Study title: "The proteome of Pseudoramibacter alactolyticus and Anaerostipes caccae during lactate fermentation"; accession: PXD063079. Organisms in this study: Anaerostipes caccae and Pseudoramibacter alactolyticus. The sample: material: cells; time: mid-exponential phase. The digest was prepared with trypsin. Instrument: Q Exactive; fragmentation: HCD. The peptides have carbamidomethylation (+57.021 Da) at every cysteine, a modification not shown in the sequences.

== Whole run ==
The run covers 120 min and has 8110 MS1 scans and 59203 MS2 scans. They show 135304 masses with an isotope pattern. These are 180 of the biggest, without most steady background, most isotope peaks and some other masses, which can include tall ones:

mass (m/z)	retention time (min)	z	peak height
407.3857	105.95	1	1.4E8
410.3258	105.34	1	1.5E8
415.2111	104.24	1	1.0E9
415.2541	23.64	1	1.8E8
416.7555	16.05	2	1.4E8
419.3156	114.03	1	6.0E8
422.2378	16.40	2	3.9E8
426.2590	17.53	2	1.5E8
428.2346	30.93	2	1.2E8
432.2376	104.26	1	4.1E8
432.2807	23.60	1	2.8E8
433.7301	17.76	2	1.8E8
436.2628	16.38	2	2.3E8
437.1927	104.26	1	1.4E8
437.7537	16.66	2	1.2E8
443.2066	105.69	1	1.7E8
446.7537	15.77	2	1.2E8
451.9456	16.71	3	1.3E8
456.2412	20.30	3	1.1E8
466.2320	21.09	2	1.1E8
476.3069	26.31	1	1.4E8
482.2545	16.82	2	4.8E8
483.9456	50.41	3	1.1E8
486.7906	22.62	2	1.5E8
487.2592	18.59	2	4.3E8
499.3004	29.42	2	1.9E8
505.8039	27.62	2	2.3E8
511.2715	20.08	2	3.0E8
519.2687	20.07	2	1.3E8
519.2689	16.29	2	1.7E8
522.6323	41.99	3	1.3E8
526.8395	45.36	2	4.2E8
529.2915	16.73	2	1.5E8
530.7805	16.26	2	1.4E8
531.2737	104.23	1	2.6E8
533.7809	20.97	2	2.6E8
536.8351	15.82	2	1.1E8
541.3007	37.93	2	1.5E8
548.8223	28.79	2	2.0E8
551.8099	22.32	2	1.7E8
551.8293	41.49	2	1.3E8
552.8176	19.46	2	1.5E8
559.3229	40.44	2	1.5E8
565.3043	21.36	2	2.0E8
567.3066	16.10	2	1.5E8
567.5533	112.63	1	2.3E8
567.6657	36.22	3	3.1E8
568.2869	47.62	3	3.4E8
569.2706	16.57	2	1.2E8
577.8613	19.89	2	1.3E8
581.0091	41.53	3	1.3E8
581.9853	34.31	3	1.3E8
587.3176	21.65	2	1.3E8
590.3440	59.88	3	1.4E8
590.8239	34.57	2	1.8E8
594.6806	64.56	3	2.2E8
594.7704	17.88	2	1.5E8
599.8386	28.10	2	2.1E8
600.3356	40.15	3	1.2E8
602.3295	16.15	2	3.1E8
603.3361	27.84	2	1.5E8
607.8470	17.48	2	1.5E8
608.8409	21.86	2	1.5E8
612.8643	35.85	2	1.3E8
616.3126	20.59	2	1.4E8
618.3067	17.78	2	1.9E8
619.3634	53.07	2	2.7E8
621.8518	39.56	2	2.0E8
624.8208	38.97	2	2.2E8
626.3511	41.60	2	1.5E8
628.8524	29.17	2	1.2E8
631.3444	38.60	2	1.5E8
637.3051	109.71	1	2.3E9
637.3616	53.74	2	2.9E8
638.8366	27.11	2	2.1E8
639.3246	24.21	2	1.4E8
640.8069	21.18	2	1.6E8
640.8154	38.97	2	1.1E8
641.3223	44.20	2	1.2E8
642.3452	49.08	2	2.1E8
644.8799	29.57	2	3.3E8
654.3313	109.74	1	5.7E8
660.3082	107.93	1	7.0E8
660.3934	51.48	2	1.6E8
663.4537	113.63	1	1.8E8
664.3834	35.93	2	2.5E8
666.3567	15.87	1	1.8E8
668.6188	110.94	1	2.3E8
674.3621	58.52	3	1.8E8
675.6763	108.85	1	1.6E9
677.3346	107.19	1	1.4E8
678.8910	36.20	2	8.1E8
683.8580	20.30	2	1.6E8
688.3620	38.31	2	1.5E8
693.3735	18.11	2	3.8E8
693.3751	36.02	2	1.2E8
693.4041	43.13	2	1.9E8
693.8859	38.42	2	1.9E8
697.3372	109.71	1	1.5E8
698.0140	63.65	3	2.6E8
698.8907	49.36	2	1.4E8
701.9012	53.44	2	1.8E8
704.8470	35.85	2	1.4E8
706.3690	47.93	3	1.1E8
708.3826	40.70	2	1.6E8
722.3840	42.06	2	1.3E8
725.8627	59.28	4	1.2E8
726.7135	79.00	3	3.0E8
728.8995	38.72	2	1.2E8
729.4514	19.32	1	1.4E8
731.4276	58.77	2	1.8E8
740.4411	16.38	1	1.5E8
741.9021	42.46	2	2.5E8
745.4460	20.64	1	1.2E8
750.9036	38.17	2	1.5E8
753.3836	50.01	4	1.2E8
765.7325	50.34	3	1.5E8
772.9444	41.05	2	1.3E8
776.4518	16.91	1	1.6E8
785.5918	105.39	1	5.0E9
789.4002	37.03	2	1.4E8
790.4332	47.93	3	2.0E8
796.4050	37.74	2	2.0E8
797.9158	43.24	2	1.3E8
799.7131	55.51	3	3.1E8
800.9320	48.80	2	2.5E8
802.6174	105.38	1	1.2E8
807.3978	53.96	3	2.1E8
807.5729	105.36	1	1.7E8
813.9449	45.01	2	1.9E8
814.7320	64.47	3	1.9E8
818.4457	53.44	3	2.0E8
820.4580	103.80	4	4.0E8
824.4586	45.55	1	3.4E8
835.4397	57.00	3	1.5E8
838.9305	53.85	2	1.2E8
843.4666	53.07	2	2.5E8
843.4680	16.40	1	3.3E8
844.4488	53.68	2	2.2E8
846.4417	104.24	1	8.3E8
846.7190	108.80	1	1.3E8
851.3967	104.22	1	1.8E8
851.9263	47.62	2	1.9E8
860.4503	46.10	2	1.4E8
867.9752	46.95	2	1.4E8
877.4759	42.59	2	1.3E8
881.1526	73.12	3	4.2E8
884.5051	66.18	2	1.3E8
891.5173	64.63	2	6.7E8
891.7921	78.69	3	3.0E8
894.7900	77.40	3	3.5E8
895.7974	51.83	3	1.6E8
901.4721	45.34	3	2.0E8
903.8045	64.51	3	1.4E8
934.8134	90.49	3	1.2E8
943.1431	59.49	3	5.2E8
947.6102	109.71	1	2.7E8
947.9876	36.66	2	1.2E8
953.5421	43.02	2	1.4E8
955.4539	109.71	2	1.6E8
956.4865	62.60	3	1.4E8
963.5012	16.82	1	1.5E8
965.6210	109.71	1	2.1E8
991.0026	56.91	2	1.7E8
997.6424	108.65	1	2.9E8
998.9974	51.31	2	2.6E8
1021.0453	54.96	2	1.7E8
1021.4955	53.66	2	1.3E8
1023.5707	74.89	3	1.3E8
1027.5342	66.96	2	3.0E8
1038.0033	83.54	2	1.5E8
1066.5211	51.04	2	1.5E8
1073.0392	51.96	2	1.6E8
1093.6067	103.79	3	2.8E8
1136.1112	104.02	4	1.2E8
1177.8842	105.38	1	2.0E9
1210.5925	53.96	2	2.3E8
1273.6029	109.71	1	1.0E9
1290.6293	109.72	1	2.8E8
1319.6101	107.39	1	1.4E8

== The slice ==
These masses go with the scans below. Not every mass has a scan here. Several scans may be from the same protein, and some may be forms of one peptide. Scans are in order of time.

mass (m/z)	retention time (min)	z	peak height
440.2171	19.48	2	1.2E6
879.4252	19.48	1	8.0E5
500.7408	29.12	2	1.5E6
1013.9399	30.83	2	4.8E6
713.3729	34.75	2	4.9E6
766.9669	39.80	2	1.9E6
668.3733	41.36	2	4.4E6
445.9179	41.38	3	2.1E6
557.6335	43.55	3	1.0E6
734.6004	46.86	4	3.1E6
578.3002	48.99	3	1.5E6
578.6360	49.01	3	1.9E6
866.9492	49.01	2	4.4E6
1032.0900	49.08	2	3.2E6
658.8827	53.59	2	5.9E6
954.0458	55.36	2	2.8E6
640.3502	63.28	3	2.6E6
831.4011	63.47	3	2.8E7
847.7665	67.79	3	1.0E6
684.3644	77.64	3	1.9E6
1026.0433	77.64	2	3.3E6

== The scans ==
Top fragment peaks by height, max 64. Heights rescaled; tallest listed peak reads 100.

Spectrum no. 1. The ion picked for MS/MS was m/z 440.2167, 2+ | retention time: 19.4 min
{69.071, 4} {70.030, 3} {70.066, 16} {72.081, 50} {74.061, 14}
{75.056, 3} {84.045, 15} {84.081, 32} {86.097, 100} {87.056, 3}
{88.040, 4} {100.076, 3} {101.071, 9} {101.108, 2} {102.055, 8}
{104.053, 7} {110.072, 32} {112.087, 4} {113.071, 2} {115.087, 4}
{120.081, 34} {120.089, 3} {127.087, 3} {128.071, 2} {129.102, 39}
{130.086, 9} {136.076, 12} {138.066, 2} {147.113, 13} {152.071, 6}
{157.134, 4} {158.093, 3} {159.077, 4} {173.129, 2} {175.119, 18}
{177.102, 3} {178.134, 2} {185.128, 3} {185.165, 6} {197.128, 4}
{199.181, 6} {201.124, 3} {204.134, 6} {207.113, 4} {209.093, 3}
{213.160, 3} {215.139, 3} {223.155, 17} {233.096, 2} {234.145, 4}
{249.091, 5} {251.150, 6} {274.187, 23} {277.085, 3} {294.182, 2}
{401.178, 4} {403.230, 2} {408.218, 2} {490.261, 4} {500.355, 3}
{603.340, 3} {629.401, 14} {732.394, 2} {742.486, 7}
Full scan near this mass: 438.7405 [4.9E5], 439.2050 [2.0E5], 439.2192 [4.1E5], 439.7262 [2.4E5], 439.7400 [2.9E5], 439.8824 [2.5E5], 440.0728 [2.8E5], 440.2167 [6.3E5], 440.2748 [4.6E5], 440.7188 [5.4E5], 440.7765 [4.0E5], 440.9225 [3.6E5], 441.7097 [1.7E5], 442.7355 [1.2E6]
Peak labels:
175.119	y1 +R
274.187	y2 +V
490.261	y4 +TD
603.340	y5 +I
732.394	y6 +E
277.085	b2 +M(ox)E
158.093	y1-17
249.091	a2
408.218	prec-64(2+)
72.081	imm(V)
74.061	imm(T)
84.045	imm(E-18)
86.097	imm(L/I)
88.040	imm(D)
102.055	imm(E)
104.053	imm(M)
112.087	imm(R-17)
ID: M(ox)EITDVR
Est. probability: 98%

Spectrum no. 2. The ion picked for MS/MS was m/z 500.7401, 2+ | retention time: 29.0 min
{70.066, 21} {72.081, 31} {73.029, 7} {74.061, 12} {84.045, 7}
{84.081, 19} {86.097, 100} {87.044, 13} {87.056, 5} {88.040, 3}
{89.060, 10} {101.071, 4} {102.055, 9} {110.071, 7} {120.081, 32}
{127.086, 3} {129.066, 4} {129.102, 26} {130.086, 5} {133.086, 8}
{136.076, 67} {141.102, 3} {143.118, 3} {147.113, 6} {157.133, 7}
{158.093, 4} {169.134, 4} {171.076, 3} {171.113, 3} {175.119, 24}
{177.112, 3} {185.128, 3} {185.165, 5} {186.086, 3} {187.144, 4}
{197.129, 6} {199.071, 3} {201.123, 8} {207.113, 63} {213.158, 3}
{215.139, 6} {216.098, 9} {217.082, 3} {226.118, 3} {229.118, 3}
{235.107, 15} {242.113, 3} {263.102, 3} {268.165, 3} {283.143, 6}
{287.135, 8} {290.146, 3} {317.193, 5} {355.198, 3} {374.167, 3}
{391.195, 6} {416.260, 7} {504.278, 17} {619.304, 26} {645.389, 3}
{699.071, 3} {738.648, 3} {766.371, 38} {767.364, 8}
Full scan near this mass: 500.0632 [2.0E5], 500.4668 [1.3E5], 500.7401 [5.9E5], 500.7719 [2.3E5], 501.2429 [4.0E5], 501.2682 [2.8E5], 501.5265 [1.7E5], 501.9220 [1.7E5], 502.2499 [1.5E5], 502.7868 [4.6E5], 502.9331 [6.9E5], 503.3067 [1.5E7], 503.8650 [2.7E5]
Peak labels:
175.119	y1 +R
290.146	y2 +D
391.195	y3 +T
504.278	y4 +L
619.304	y5 +D
766.371	y6 +F
235.107	b2 +AY
158.093	y1-17
374.167	y3-17
207.113	a2
187.144	internal-LT-28
197.129	internal-LT-18
199.071	internal-TD-18
201.123	internal-DL-28
215.139	internal-LT
217.082	internal-TD
229.118	internal-DL
263.102	internal-FD
74.061	imm(T)
86.097	imm(L/I)
88.040	imm(D)
120.081	imm(F)
136.076	imm(Y)
ID: AYFDLTDR
Est. probability: 95%

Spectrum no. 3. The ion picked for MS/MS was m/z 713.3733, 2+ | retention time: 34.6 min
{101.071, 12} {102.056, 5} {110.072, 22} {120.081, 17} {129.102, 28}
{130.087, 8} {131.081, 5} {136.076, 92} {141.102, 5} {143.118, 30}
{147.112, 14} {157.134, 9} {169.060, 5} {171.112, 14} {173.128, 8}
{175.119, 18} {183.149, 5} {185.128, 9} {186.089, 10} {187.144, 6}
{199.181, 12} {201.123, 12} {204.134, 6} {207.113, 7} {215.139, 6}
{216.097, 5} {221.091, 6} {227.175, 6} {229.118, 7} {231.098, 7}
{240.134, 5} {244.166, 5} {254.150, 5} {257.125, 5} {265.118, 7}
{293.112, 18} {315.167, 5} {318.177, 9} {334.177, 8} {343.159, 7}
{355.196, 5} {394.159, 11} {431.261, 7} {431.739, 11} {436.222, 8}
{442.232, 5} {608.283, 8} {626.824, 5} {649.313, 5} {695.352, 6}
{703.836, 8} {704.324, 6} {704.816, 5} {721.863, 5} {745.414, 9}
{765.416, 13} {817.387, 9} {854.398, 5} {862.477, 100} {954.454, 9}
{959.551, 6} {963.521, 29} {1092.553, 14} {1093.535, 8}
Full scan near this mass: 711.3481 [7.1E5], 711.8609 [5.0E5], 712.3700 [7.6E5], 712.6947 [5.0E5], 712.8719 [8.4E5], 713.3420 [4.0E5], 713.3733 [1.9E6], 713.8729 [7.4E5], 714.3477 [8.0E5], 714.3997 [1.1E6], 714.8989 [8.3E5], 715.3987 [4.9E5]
Peak labels:
175.119	y1 +R
765.416	y7
862.477	y8 +P
431.739	y8(2+)
963.521	y9 +T
1092.553	y10 +E
171.112	b2 +GI
334.177	b3 +Y
143.118	a2
173.128	internal-SI-28
199.181	internal-IL-28
201.123	internal-SI
227.175	internal-IL
231.098	internal-ET
265.118	internal-YE-28
293.112	internal-YE
315.167	internal-GGSI
394.159	internal-YET
102.056	imm(E)
136.076	imm(Y)
ID: GIYETPGGSILYR
Est. probability: 99%

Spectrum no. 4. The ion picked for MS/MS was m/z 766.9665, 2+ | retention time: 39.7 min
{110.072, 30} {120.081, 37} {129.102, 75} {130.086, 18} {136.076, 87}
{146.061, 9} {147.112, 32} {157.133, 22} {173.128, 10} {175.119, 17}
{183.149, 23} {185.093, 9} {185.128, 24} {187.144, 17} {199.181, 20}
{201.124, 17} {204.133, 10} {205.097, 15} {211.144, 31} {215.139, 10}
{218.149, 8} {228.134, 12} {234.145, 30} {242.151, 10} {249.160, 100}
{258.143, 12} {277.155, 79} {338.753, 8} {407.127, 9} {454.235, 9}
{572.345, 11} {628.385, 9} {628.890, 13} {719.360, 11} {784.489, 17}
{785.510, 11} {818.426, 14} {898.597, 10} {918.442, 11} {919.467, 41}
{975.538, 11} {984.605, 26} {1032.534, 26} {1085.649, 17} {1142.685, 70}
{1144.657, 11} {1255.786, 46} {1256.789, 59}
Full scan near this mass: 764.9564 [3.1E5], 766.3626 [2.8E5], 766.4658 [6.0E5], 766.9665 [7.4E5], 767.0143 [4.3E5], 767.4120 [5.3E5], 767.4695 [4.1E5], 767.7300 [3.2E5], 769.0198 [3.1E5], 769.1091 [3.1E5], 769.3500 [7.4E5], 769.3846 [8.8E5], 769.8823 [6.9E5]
Peak labels:
147.112	y1 +K
234.145	y2 +S
784.489	y7
984.605	y9 +SL
1085.649	y10 +T
1142.685	y11 +G
1255.786	y12 +L
628.385	y12(2+)
277.155	b2 +YL
129.102	y1-18
130.086	y1-17
249.160	a2
157.133	internal-LA-28
173.128	internal-SL-28
183.149	internal-PL-28
185.128	internal-LA
201.124	internal-SL
211.144	internal-PL
136.076	imm(Y)
628.890	y12(2+) iso1
1256.789	y12 iso1
ID: YLLGTSLARPLISK with an M+1 precursor
Est. probability: 99%

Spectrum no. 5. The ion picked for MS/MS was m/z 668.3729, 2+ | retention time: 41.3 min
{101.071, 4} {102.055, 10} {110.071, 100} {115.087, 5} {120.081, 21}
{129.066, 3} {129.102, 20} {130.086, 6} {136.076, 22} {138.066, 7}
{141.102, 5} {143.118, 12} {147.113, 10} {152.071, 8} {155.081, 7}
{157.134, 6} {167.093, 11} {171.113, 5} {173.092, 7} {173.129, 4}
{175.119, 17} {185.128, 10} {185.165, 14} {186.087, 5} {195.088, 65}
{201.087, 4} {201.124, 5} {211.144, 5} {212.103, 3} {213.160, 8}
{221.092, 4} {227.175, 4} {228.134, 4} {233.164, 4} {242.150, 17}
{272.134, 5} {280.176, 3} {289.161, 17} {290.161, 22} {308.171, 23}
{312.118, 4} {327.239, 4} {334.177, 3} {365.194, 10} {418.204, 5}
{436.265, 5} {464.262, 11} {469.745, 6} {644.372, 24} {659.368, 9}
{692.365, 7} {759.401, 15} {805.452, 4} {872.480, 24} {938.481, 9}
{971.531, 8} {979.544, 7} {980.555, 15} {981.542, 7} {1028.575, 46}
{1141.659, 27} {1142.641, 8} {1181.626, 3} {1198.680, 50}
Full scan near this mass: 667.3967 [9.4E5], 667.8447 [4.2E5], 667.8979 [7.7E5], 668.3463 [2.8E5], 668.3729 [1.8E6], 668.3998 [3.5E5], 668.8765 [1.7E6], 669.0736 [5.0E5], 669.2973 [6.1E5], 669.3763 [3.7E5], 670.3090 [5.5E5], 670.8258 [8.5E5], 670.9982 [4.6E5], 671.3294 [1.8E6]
Peak labels:
175.119	y1 +R
289.161	y2 +N
418.204	y3 +E
644.372	y5 +LI
759.401	y6 +D
872.480	y7 +I
1028.575	y9 +GV
1141.659	y10 +I
1198.680	y11 +G
195.088	b2 +HG
308.171	b3 +I
365.194	b4 +G
464.262	b5 +V
805.452	b8 +IDL
272.134	y2-17
290.161	b3-18
167.093	a2
280.176	a3
436.265	a5
659.368	prec-18(2+)
143.118	internal-GI-28
171.113	internal-GI
185.165	internal-VI-28
213.160	internal-VI
227.175	internal-LI
228.134	internal-GIG
102.055	imm(E)
110.071	imm(H)
ID: HGIGVIDLIENR
Est. probability: 99%

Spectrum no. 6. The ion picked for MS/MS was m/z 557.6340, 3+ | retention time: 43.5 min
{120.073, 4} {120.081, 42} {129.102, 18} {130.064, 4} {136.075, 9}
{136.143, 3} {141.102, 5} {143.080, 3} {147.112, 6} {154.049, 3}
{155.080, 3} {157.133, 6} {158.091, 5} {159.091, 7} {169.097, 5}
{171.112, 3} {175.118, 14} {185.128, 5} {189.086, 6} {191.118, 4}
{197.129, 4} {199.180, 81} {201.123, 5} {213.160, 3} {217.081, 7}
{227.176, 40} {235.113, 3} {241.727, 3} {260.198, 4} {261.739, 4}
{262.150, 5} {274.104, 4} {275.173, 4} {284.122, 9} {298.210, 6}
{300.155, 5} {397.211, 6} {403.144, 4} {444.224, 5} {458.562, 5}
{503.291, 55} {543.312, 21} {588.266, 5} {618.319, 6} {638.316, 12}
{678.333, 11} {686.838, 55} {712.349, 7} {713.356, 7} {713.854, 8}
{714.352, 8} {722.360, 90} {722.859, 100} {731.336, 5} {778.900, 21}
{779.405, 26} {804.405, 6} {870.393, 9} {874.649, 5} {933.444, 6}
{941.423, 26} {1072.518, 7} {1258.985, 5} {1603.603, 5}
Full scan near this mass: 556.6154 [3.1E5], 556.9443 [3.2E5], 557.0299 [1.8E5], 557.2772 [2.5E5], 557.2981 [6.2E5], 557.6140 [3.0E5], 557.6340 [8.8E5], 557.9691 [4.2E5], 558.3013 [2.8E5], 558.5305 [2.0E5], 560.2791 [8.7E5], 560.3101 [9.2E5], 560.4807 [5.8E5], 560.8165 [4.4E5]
Peak labels:
175.118	y1 +R
262.150	y2 +S
503.291	y4 +LQ
618.319	y5 +D
804.405	y6 +W
933.444	y7 +E
638.316	y9(2+) +WR
686.838	y10(2+) +P
722.360	y11(2+) +A
778.900	y12(2+) +I
227.176	b2 +II
298.210	b3 +A
158.091	y1-17
1072.518	y8-17
678.333	y10-17(2+)
713.356	y11-18(2+)
713.854	y11-17(2+)
199.180	a2
141.102	internal-AP-28
157.133	internal-IA-28
169.097	internal-AP
185.128	internal-IA
870.393	internal-PWREWD
159.091	imm(W)
714.352	y11-17(2+) iso1
722.859	y11(2+) iso1
779.405	y12(2+) iso1
ID: IIAPWREWDLQSR with an M+1 precursor
Est. probability: 99%

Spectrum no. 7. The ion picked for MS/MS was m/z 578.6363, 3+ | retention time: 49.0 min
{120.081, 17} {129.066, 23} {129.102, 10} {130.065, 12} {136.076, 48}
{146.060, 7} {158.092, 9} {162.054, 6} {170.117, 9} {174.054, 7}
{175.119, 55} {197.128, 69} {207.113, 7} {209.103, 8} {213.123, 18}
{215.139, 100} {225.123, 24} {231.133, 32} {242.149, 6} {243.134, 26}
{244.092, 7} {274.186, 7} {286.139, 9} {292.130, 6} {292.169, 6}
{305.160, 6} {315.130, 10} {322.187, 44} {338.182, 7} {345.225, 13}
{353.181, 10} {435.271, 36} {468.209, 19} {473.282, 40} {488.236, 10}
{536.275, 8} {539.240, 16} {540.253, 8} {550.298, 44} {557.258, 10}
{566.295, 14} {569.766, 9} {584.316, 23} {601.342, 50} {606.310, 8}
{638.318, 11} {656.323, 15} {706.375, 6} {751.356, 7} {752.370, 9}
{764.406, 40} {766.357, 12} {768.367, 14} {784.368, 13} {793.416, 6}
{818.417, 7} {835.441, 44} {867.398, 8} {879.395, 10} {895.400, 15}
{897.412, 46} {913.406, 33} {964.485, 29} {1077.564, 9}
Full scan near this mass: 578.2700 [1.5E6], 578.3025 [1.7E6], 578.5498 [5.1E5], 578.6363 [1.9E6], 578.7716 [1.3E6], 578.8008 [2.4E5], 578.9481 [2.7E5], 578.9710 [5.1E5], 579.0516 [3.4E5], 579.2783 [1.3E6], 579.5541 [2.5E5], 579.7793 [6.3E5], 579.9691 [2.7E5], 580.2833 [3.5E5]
Peak labels:
175.119	y1 +R
274.186	y2 +V
345.225	y3 +A
473.282	y4 +Q
601.342	y5 +Q
764.406	y6 +Y
835.441	y7 +A
964.485	y8 +E
1077.564	y9 +L
243.134	b2 +EL
557.258	b5 +QDA
656.323	b6 +V
158.092	y1-17
584.316	y5-17
818.417	y7-17
793.416	y14-18(2+)
225.123	b2-18
353.181	b3-18
468.209	b4-18
539.240	b5-18
638.318	b6-18
215.139	a2
242.149	internal-LQ
244.092	internal-QD
286.139	internal-DAV
292.130	internal-YQ
315.130	internal-QDA
136.076	imm(Y)
ID: ELQDAVLEAYQQAVR with an M+1 precursor
Est. probability: 99%

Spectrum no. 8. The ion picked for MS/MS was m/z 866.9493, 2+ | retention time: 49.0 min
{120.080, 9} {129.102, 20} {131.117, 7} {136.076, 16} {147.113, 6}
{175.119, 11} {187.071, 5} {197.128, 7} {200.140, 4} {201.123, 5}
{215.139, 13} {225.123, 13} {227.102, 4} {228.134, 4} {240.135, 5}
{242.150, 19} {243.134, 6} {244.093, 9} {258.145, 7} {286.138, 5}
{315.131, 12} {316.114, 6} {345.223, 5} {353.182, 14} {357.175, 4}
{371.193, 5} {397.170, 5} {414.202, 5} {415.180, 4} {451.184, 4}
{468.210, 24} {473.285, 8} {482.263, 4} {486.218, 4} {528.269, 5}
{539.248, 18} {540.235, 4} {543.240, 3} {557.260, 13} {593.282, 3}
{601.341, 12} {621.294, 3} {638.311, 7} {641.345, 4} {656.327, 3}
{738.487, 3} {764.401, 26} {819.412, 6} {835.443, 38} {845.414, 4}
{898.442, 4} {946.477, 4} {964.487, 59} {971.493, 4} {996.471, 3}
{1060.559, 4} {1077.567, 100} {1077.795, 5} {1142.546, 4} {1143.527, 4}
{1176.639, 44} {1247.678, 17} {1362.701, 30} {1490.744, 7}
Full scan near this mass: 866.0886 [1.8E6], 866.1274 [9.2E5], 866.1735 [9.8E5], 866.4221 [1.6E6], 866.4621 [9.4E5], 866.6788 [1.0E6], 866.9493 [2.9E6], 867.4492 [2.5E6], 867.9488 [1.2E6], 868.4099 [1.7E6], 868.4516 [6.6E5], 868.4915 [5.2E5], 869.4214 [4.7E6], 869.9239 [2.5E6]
Peak labels:
175.119	y1 +R
345.223	y3 +AV
473.285	y4 +Q
601.341	y5 +Q
764.401	y6 +Y
835.443	y7 +A
964.487	y8 +E
1077.567	y9 +L
1176.639	y10 +V
1247.678	y11 +A
1362.701	y12 +D
1490.744	y13 +Q
243.134	b2 +EL
371.193	b3 +Q
486.218	b4 +D
557.260	b5 +A
656.327	b6 +V
898.442	b8 +LE
946.477	y8-18
1060.559	y9-17
225.123	b2-18
353.182	b3-18
468.210	b4-18
539.248	b5-18
540.235	b5-17
638.311	b6-18
215.139	a2
187.071	internal-DA
242.150	internal-LQ
244.093	internal-QD
286.138	internal-DAV
315.131	internal-QDA
357.175	internal-LQD
414.202	internal-QDAV
136.076	imm(Y)
ID: ELQDAVLEAYQQAVR
Est. probability: 99%

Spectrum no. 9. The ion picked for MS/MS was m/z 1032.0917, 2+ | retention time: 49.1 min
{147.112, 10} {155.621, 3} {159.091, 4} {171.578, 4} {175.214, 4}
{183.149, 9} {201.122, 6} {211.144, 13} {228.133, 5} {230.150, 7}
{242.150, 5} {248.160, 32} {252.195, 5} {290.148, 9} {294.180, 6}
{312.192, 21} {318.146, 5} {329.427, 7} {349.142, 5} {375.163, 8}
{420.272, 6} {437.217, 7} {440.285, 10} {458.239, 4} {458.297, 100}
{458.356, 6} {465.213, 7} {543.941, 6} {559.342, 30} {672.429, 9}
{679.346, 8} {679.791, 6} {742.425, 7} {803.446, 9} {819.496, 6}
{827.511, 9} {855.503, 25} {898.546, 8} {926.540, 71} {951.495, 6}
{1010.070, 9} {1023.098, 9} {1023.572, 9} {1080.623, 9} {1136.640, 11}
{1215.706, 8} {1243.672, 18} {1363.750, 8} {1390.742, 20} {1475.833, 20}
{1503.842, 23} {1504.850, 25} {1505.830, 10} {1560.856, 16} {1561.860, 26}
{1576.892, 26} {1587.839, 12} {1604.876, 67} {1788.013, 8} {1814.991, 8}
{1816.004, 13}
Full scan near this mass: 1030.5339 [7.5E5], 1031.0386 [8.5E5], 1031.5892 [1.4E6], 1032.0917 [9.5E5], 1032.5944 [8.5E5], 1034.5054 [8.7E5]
Peak labels:
147.112	y1 +K
248.160	y2 +T
458.297	y4 +PL
559.342	y5 +T
672.429	y6 +I
819.496	y7 +F
1136.640	y10 +PGY
742.425	b7
855.503	b8 +I
926.540	b9 +A
1080.623	b11 +PG
1243.672	b12 +Y
1390.742	b13 +F
1503.842	b14 +I
1604.876	b15 +T
1814.991	b17 +PL
230.150	y2-18
440.285	y4-18
1587.839	b15-17
827.511	a8
898.546	a9
1475.833	a14
1576.892	a15
183.149	internal-PL-28
201.122	internal-TV
211.144	internal-PL
294.180	internal-ITP-18
312.192	internal-ITP
318.146	internal-PGY
465.213	internal-PGYF
679.346	internal-PGYFIT
1504.850	b14 iso1
1816.004	b17 iso1
ID: RGITVNTIAPGYFITPLTK with an M+1 precursor
Est. probability: 99%

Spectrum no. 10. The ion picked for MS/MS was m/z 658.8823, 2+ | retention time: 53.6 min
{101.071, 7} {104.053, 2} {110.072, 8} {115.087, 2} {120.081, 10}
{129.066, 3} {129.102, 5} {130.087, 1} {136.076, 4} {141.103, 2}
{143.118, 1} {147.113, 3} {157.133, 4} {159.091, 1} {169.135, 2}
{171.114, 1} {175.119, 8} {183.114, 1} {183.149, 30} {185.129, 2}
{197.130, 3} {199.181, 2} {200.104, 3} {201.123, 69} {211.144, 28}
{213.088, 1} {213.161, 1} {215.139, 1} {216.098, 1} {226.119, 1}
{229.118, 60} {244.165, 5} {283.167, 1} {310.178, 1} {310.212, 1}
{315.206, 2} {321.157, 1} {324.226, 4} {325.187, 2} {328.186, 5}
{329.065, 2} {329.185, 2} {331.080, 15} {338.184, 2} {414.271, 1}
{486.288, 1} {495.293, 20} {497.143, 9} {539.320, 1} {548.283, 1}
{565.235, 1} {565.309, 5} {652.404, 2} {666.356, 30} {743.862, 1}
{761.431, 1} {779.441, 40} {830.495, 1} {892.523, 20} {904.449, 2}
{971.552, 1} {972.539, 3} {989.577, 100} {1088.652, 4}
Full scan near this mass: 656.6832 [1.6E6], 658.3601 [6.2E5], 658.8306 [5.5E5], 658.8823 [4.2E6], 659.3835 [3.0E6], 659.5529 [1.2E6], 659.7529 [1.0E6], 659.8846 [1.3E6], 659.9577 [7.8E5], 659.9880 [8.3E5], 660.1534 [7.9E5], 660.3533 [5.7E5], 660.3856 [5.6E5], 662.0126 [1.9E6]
Peak labels:
175.119	y1 +R
338.184	y2 +Y
565.309	y4 +NL
666.356	y5 +T
779.441	y6 +I
892.523	y7 +L
989.577	y8 +P
495.293	y8(2+)
1088.652	y9 +V
229.118	b2 +DI
328.186	b3 +V
321.157	y2-17
548.283	y4-17
761.431	y6-18
486.288	y8-18(2+)
310.178	b3-18
201.123	a2
169.135	internal-VP-28
183.149	internal-PL-28
197.130	internal-VP
211.144	internal-PL
213.161	internal-IV
215.139	internal-IT
216.098	internal-TN
310.212	internal-IVP
324.226	internal-PLI
539.320	internal-PLITN
652.404	internal-PLITNL
136.076	imm(Y)
ID: DIVPLITNLYR
Est. probability: 99%

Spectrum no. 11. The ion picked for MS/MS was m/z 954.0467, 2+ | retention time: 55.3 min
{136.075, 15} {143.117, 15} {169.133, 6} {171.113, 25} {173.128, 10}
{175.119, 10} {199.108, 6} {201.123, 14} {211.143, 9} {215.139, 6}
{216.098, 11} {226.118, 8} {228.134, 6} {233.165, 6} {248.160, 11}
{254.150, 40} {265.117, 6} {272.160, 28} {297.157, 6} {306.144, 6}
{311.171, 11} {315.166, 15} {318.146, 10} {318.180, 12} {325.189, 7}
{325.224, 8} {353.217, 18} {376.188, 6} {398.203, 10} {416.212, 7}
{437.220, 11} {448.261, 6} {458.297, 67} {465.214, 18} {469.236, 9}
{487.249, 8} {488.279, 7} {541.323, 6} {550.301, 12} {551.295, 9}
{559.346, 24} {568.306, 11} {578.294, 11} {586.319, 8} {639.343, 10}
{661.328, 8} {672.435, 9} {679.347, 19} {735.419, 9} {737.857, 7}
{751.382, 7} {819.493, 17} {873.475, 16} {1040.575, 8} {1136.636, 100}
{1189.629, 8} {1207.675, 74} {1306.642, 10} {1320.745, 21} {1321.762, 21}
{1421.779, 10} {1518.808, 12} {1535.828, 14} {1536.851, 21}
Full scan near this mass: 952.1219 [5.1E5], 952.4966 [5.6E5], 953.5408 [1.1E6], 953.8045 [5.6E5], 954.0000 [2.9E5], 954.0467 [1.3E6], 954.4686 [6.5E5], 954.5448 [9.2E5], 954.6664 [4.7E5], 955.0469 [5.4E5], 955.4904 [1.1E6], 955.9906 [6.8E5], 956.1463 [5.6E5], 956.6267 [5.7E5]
Peak labels:
248.160	y2 +TK
458.297	y4 +PL
559.346	y5 +T
672.435	y6 +I
819.493	y7 +F
1136.636	y10 +PGY
1207.675	y11 +A
1320.745	y12 +I
1421.779	y13 +T
1535.828	y14 +N
171.113	b2 +GI
272.160	b3 +T
586.319	b6 +VNT
1518.808	y14-17
254.150	b3-18
353.217	b4-18
568.306	b6-18
143.117	a2
173.128	internal-TV-28
199.108	internal-TP
201.123	internal-TV
211.143	internal-PL
215.139	internal-IT
216.098	internal-NT
226.118	internal-APG
297.157	internal-TVN-18
315.166	internal-TVN
318.146	internal-PGY
416.212	internal-TVNT
465.214	internal-PGYF
578.294	internal-PGYFI
679.347	internal-PGYFIT
136.075	imm(Y)
ID: GITVNTIAPGYFITPLTK with an M+1 precursor
Est. probability: 99%

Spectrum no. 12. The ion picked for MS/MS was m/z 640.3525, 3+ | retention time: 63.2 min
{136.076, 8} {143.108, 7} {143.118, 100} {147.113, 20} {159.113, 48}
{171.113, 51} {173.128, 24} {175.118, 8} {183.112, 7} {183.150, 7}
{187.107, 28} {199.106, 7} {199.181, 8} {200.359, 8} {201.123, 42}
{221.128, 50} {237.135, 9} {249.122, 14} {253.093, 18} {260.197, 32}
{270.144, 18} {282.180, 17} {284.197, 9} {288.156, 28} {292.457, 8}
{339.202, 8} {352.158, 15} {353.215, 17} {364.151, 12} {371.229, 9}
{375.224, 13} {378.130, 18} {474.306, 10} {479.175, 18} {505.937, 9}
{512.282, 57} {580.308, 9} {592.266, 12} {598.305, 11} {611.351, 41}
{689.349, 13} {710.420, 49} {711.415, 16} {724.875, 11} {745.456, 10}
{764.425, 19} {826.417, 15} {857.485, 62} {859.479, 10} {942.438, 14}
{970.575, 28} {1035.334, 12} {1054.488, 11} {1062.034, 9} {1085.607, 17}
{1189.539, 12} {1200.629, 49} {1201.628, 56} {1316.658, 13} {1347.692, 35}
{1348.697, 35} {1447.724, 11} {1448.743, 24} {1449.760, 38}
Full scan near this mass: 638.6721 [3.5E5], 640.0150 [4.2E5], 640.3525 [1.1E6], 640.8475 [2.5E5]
Peak labels:
147.113	y1 +K
260.197	y2 +I
375.224	y3 +D
512.282	y4 +H
611.351	y5 +V
710.420	y6 +V
857.485	y7 +F
970.575	y8 +L
1085.607	y9 +D
1200.629	y10 +D
1347.692	y11 +F
1448.743	y12 +T
724.875	y12(2+)
171.113	b2 +GI
284.197	b3 +I
371.229	b4 +S
353.215	b4-18
143.118	a2
159.113	internal-SV-28
173.128	internal-IS-28
183.112	internal-IS-18
187.107	internal-SV
201.123	internal-IS
221.128	internal-TF-28
237.135	internal-VH
249.122	internal-TF
253.093	internal-HD
270.144	internal-SVT-18
288.156	internal-SVT
364.151	internal-TFD
378.130	internal-FDD
479.175	internal-TFDD
1201.628	y10 iso1
1348.697	y11 iso1
ID: GIISVTFDDLFVVHDIK with an M+1 precursor
Est. probability: 99%

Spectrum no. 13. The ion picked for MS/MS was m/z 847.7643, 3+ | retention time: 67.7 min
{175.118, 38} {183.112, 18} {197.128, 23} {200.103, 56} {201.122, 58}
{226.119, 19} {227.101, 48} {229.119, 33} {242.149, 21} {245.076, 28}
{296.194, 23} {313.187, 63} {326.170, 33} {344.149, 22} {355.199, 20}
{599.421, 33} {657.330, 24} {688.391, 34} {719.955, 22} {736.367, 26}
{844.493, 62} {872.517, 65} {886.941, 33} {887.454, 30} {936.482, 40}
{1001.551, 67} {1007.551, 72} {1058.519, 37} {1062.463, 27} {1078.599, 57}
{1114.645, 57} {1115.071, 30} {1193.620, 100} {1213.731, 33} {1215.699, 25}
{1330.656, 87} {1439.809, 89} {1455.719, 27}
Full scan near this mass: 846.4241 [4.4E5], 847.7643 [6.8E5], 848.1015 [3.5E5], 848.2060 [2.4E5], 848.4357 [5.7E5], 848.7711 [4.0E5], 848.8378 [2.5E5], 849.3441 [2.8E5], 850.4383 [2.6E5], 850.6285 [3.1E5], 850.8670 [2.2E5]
Peak labels:
175.118	y1 +R
688.391	y6
844.493	y8 +GV
1007.551	y9 +Y
1078.599	y10 +A
1193.620	y11 +D
1330.656	y12 +H
886.941	y16(2+)
936.482	y17(2+) +V
1058.519	y19(2+) +DE
1115.071	y20(2+) +I
200.103	b2 +QA
313.187	b3 +L
657.330	y12-17(2+)
201.122	internal-ID-28
229.119	internal-ID
245.076	internal-DE
ID: QALIDEVAEEIHDAYGVETLAVR
Est. probability: 99%

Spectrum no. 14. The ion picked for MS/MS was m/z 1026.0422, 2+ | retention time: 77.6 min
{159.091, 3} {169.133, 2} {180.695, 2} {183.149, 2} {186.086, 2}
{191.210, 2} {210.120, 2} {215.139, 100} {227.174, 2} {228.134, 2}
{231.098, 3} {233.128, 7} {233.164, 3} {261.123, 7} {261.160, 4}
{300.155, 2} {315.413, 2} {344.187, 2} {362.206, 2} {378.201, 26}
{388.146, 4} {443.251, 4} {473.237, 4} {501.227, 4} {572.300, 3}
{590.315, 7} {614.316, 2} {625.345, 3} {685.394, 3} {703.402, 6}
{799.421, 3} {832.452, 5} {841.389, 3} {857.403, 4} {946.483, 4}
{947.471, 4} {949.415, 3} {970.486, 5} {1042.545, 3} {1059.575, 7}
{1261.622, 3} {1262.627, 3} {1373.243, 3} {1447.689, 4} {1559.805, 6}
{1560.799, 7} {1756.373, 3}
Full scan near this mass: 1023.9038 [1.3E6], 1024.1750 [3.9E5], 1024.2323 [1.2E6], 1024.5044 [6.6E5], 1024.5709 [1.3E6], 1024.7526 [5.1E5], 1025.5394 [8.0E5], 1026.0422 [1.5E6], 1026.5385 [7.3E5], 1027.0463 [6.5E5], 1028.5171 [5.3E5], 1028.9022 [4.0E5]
Peak labels:
215.139	y2 +PV
378.201	y3 +Y
261.160	b2 +FL
362.206	b3 +T
590.315	b5 +EV
703.402	b6 +L
832.452	b7 +E
946.483	b8 +N
1059.575	b9 +L
1261.622	b11 +SD
1559.805	b14 +ANL
473.237	b4-18
572.300	b5-18
685.394	b6-18
1042.545	b9-17
233.164	a2
186.086	internal-AN
227.174	internal-LI
228.134	internal-NL
231.098	internal-TE
233.128	internal-YP-28
261.123	internal-YP
388.146	internal-SDAN
443.251	internal-LTEV
1262.627	b11 iso1
1560.799	b14 iso1
ID: FLTEVLENLSDANLIYPV with an M+1 precursor
Est. probability: 75%
Next best: FLTEVLENLSDAN(deam)LIYPV [20%]

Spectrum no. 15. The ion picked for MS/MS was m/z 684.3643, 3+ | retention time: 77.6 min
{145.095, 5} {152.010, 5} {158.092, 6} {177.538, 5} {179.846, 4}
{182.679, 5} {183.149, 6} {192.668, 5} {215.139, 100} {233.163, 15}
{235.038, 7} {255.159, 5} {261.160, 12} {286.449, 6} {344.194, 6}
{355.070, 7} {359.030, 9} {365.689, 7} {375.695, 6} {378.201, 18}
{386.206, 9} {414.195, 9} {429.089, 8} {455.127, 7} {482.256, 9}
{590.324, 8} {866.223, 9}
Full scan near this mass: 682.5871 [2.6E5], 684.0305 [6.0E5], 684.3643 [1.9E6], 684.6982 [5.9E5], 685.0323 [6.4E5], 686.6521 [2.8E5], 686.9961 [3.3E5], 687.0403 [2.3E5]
Peak labels:
215.139	y2 +PV
378.201	y3 +Y
261.160	b2 +FL
590.324	b5 +TEV
344.194	b3-18
233.163	a2
414.195	internal-DANL
ID: FLTEVLENLSDANLIYPV with an M+1 precursor
Est. probability: 60%

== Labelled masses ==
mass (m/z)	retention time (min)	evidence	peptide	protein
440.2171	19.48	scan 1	M(ox)EITDVR	spoVG
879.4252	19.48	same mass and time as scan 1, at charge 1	M(ox)EITDVR	spoVG
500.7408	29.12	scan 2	AYFDLTDR	Oxidoreductase, short chain dehydrogenase/reductase family protein (E6MHG8)
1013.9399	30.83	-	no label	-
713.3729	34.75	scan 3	GIYETPGGSILYR	argG
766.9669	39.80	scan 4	YLLGTSLARPLISK with an M+1 precursor	argG
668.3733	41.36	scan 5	HGIGVIDLIENR	argG
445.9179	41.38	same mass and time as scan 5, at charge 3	HGIGVIDLIENR	argG
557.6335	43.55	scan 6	IIAPWREWDLQSR with an M+1 precursor	argG
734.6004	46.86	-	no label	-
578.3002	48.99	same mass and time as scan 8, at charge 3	ELQDAVLEAYQQAVR	spoVG
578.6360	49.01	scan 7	ELQDAVLEAYQQAVR with an M+1 precursor	spoVG
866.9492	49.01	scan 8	ELQDAVLEAYQQAVR	spoVG
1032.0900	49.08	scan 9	RGITVNTIAPGYFITPLTK with an M+1 precursor	Oxidoreductase, short chain dehydrogenase/reductase family protein (E6MHG8)
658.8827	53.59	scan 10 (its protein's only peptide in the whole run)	DIVPLITNLYR	luxS (rests on one peptide)
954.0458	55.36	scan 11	GITVNTIAPGYFITPLTK with an M+1 precursor	Oxidoreductase, short chain dehydrogenase/reductase family protein (E6MHG8)
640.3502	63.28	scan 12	GIISVTFDDLFVVHDIK with an M+1 precursor	spoVG
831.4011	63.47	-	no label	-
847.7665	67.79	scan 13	QALIDEVAEEIHDAYGVETLAVR	Oxidoreductase, short chain dehydrogenase/reductase family protein (E6MHG8)
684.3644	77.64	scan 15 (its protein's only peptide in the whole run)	FLTEVLENLSDANLIYPV with an M+1 precursor (uncertain)	luxS, if the peptide is right (rests on one peptide)
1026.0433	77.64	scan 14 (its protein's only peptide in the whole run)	FLTEVLENLSDANLIYPV with an M+1 precursor (uncertain)	luxS (rests on one peptide)

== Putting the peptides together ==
- Scans 1, 7, 8 and 12: 3 peptides of Putative septation protein SpoVG (spoVG, E6MGN1). These scans cover residues 1-7, 19-35 and 71-85 of its 110 residues.
- Scans 2, 9, 11 and 13: 4 peptides of Oxidoreductase, short chain dehydrogenase/reductase family protein (HMP0721_1453, E6MHG8). These scans cover residues 3-10, 43-65 and 183-201 of its 257 residues.
- Scans 3, 4, 5 and 6: 4 peptides of Argininosuccinate synthase (argG, E6MFI0). These scans cover residues 88-101, 142-154, 254-265 and 273-285 of its 410 residues.
- Scans 10 and 14: 2 peptides of S-ribosylhomocysteine lyase (luxS, E6ME56). These scans cover residues 102-112 and 147-164 of its 164 residues. Scan 15 may belong here too.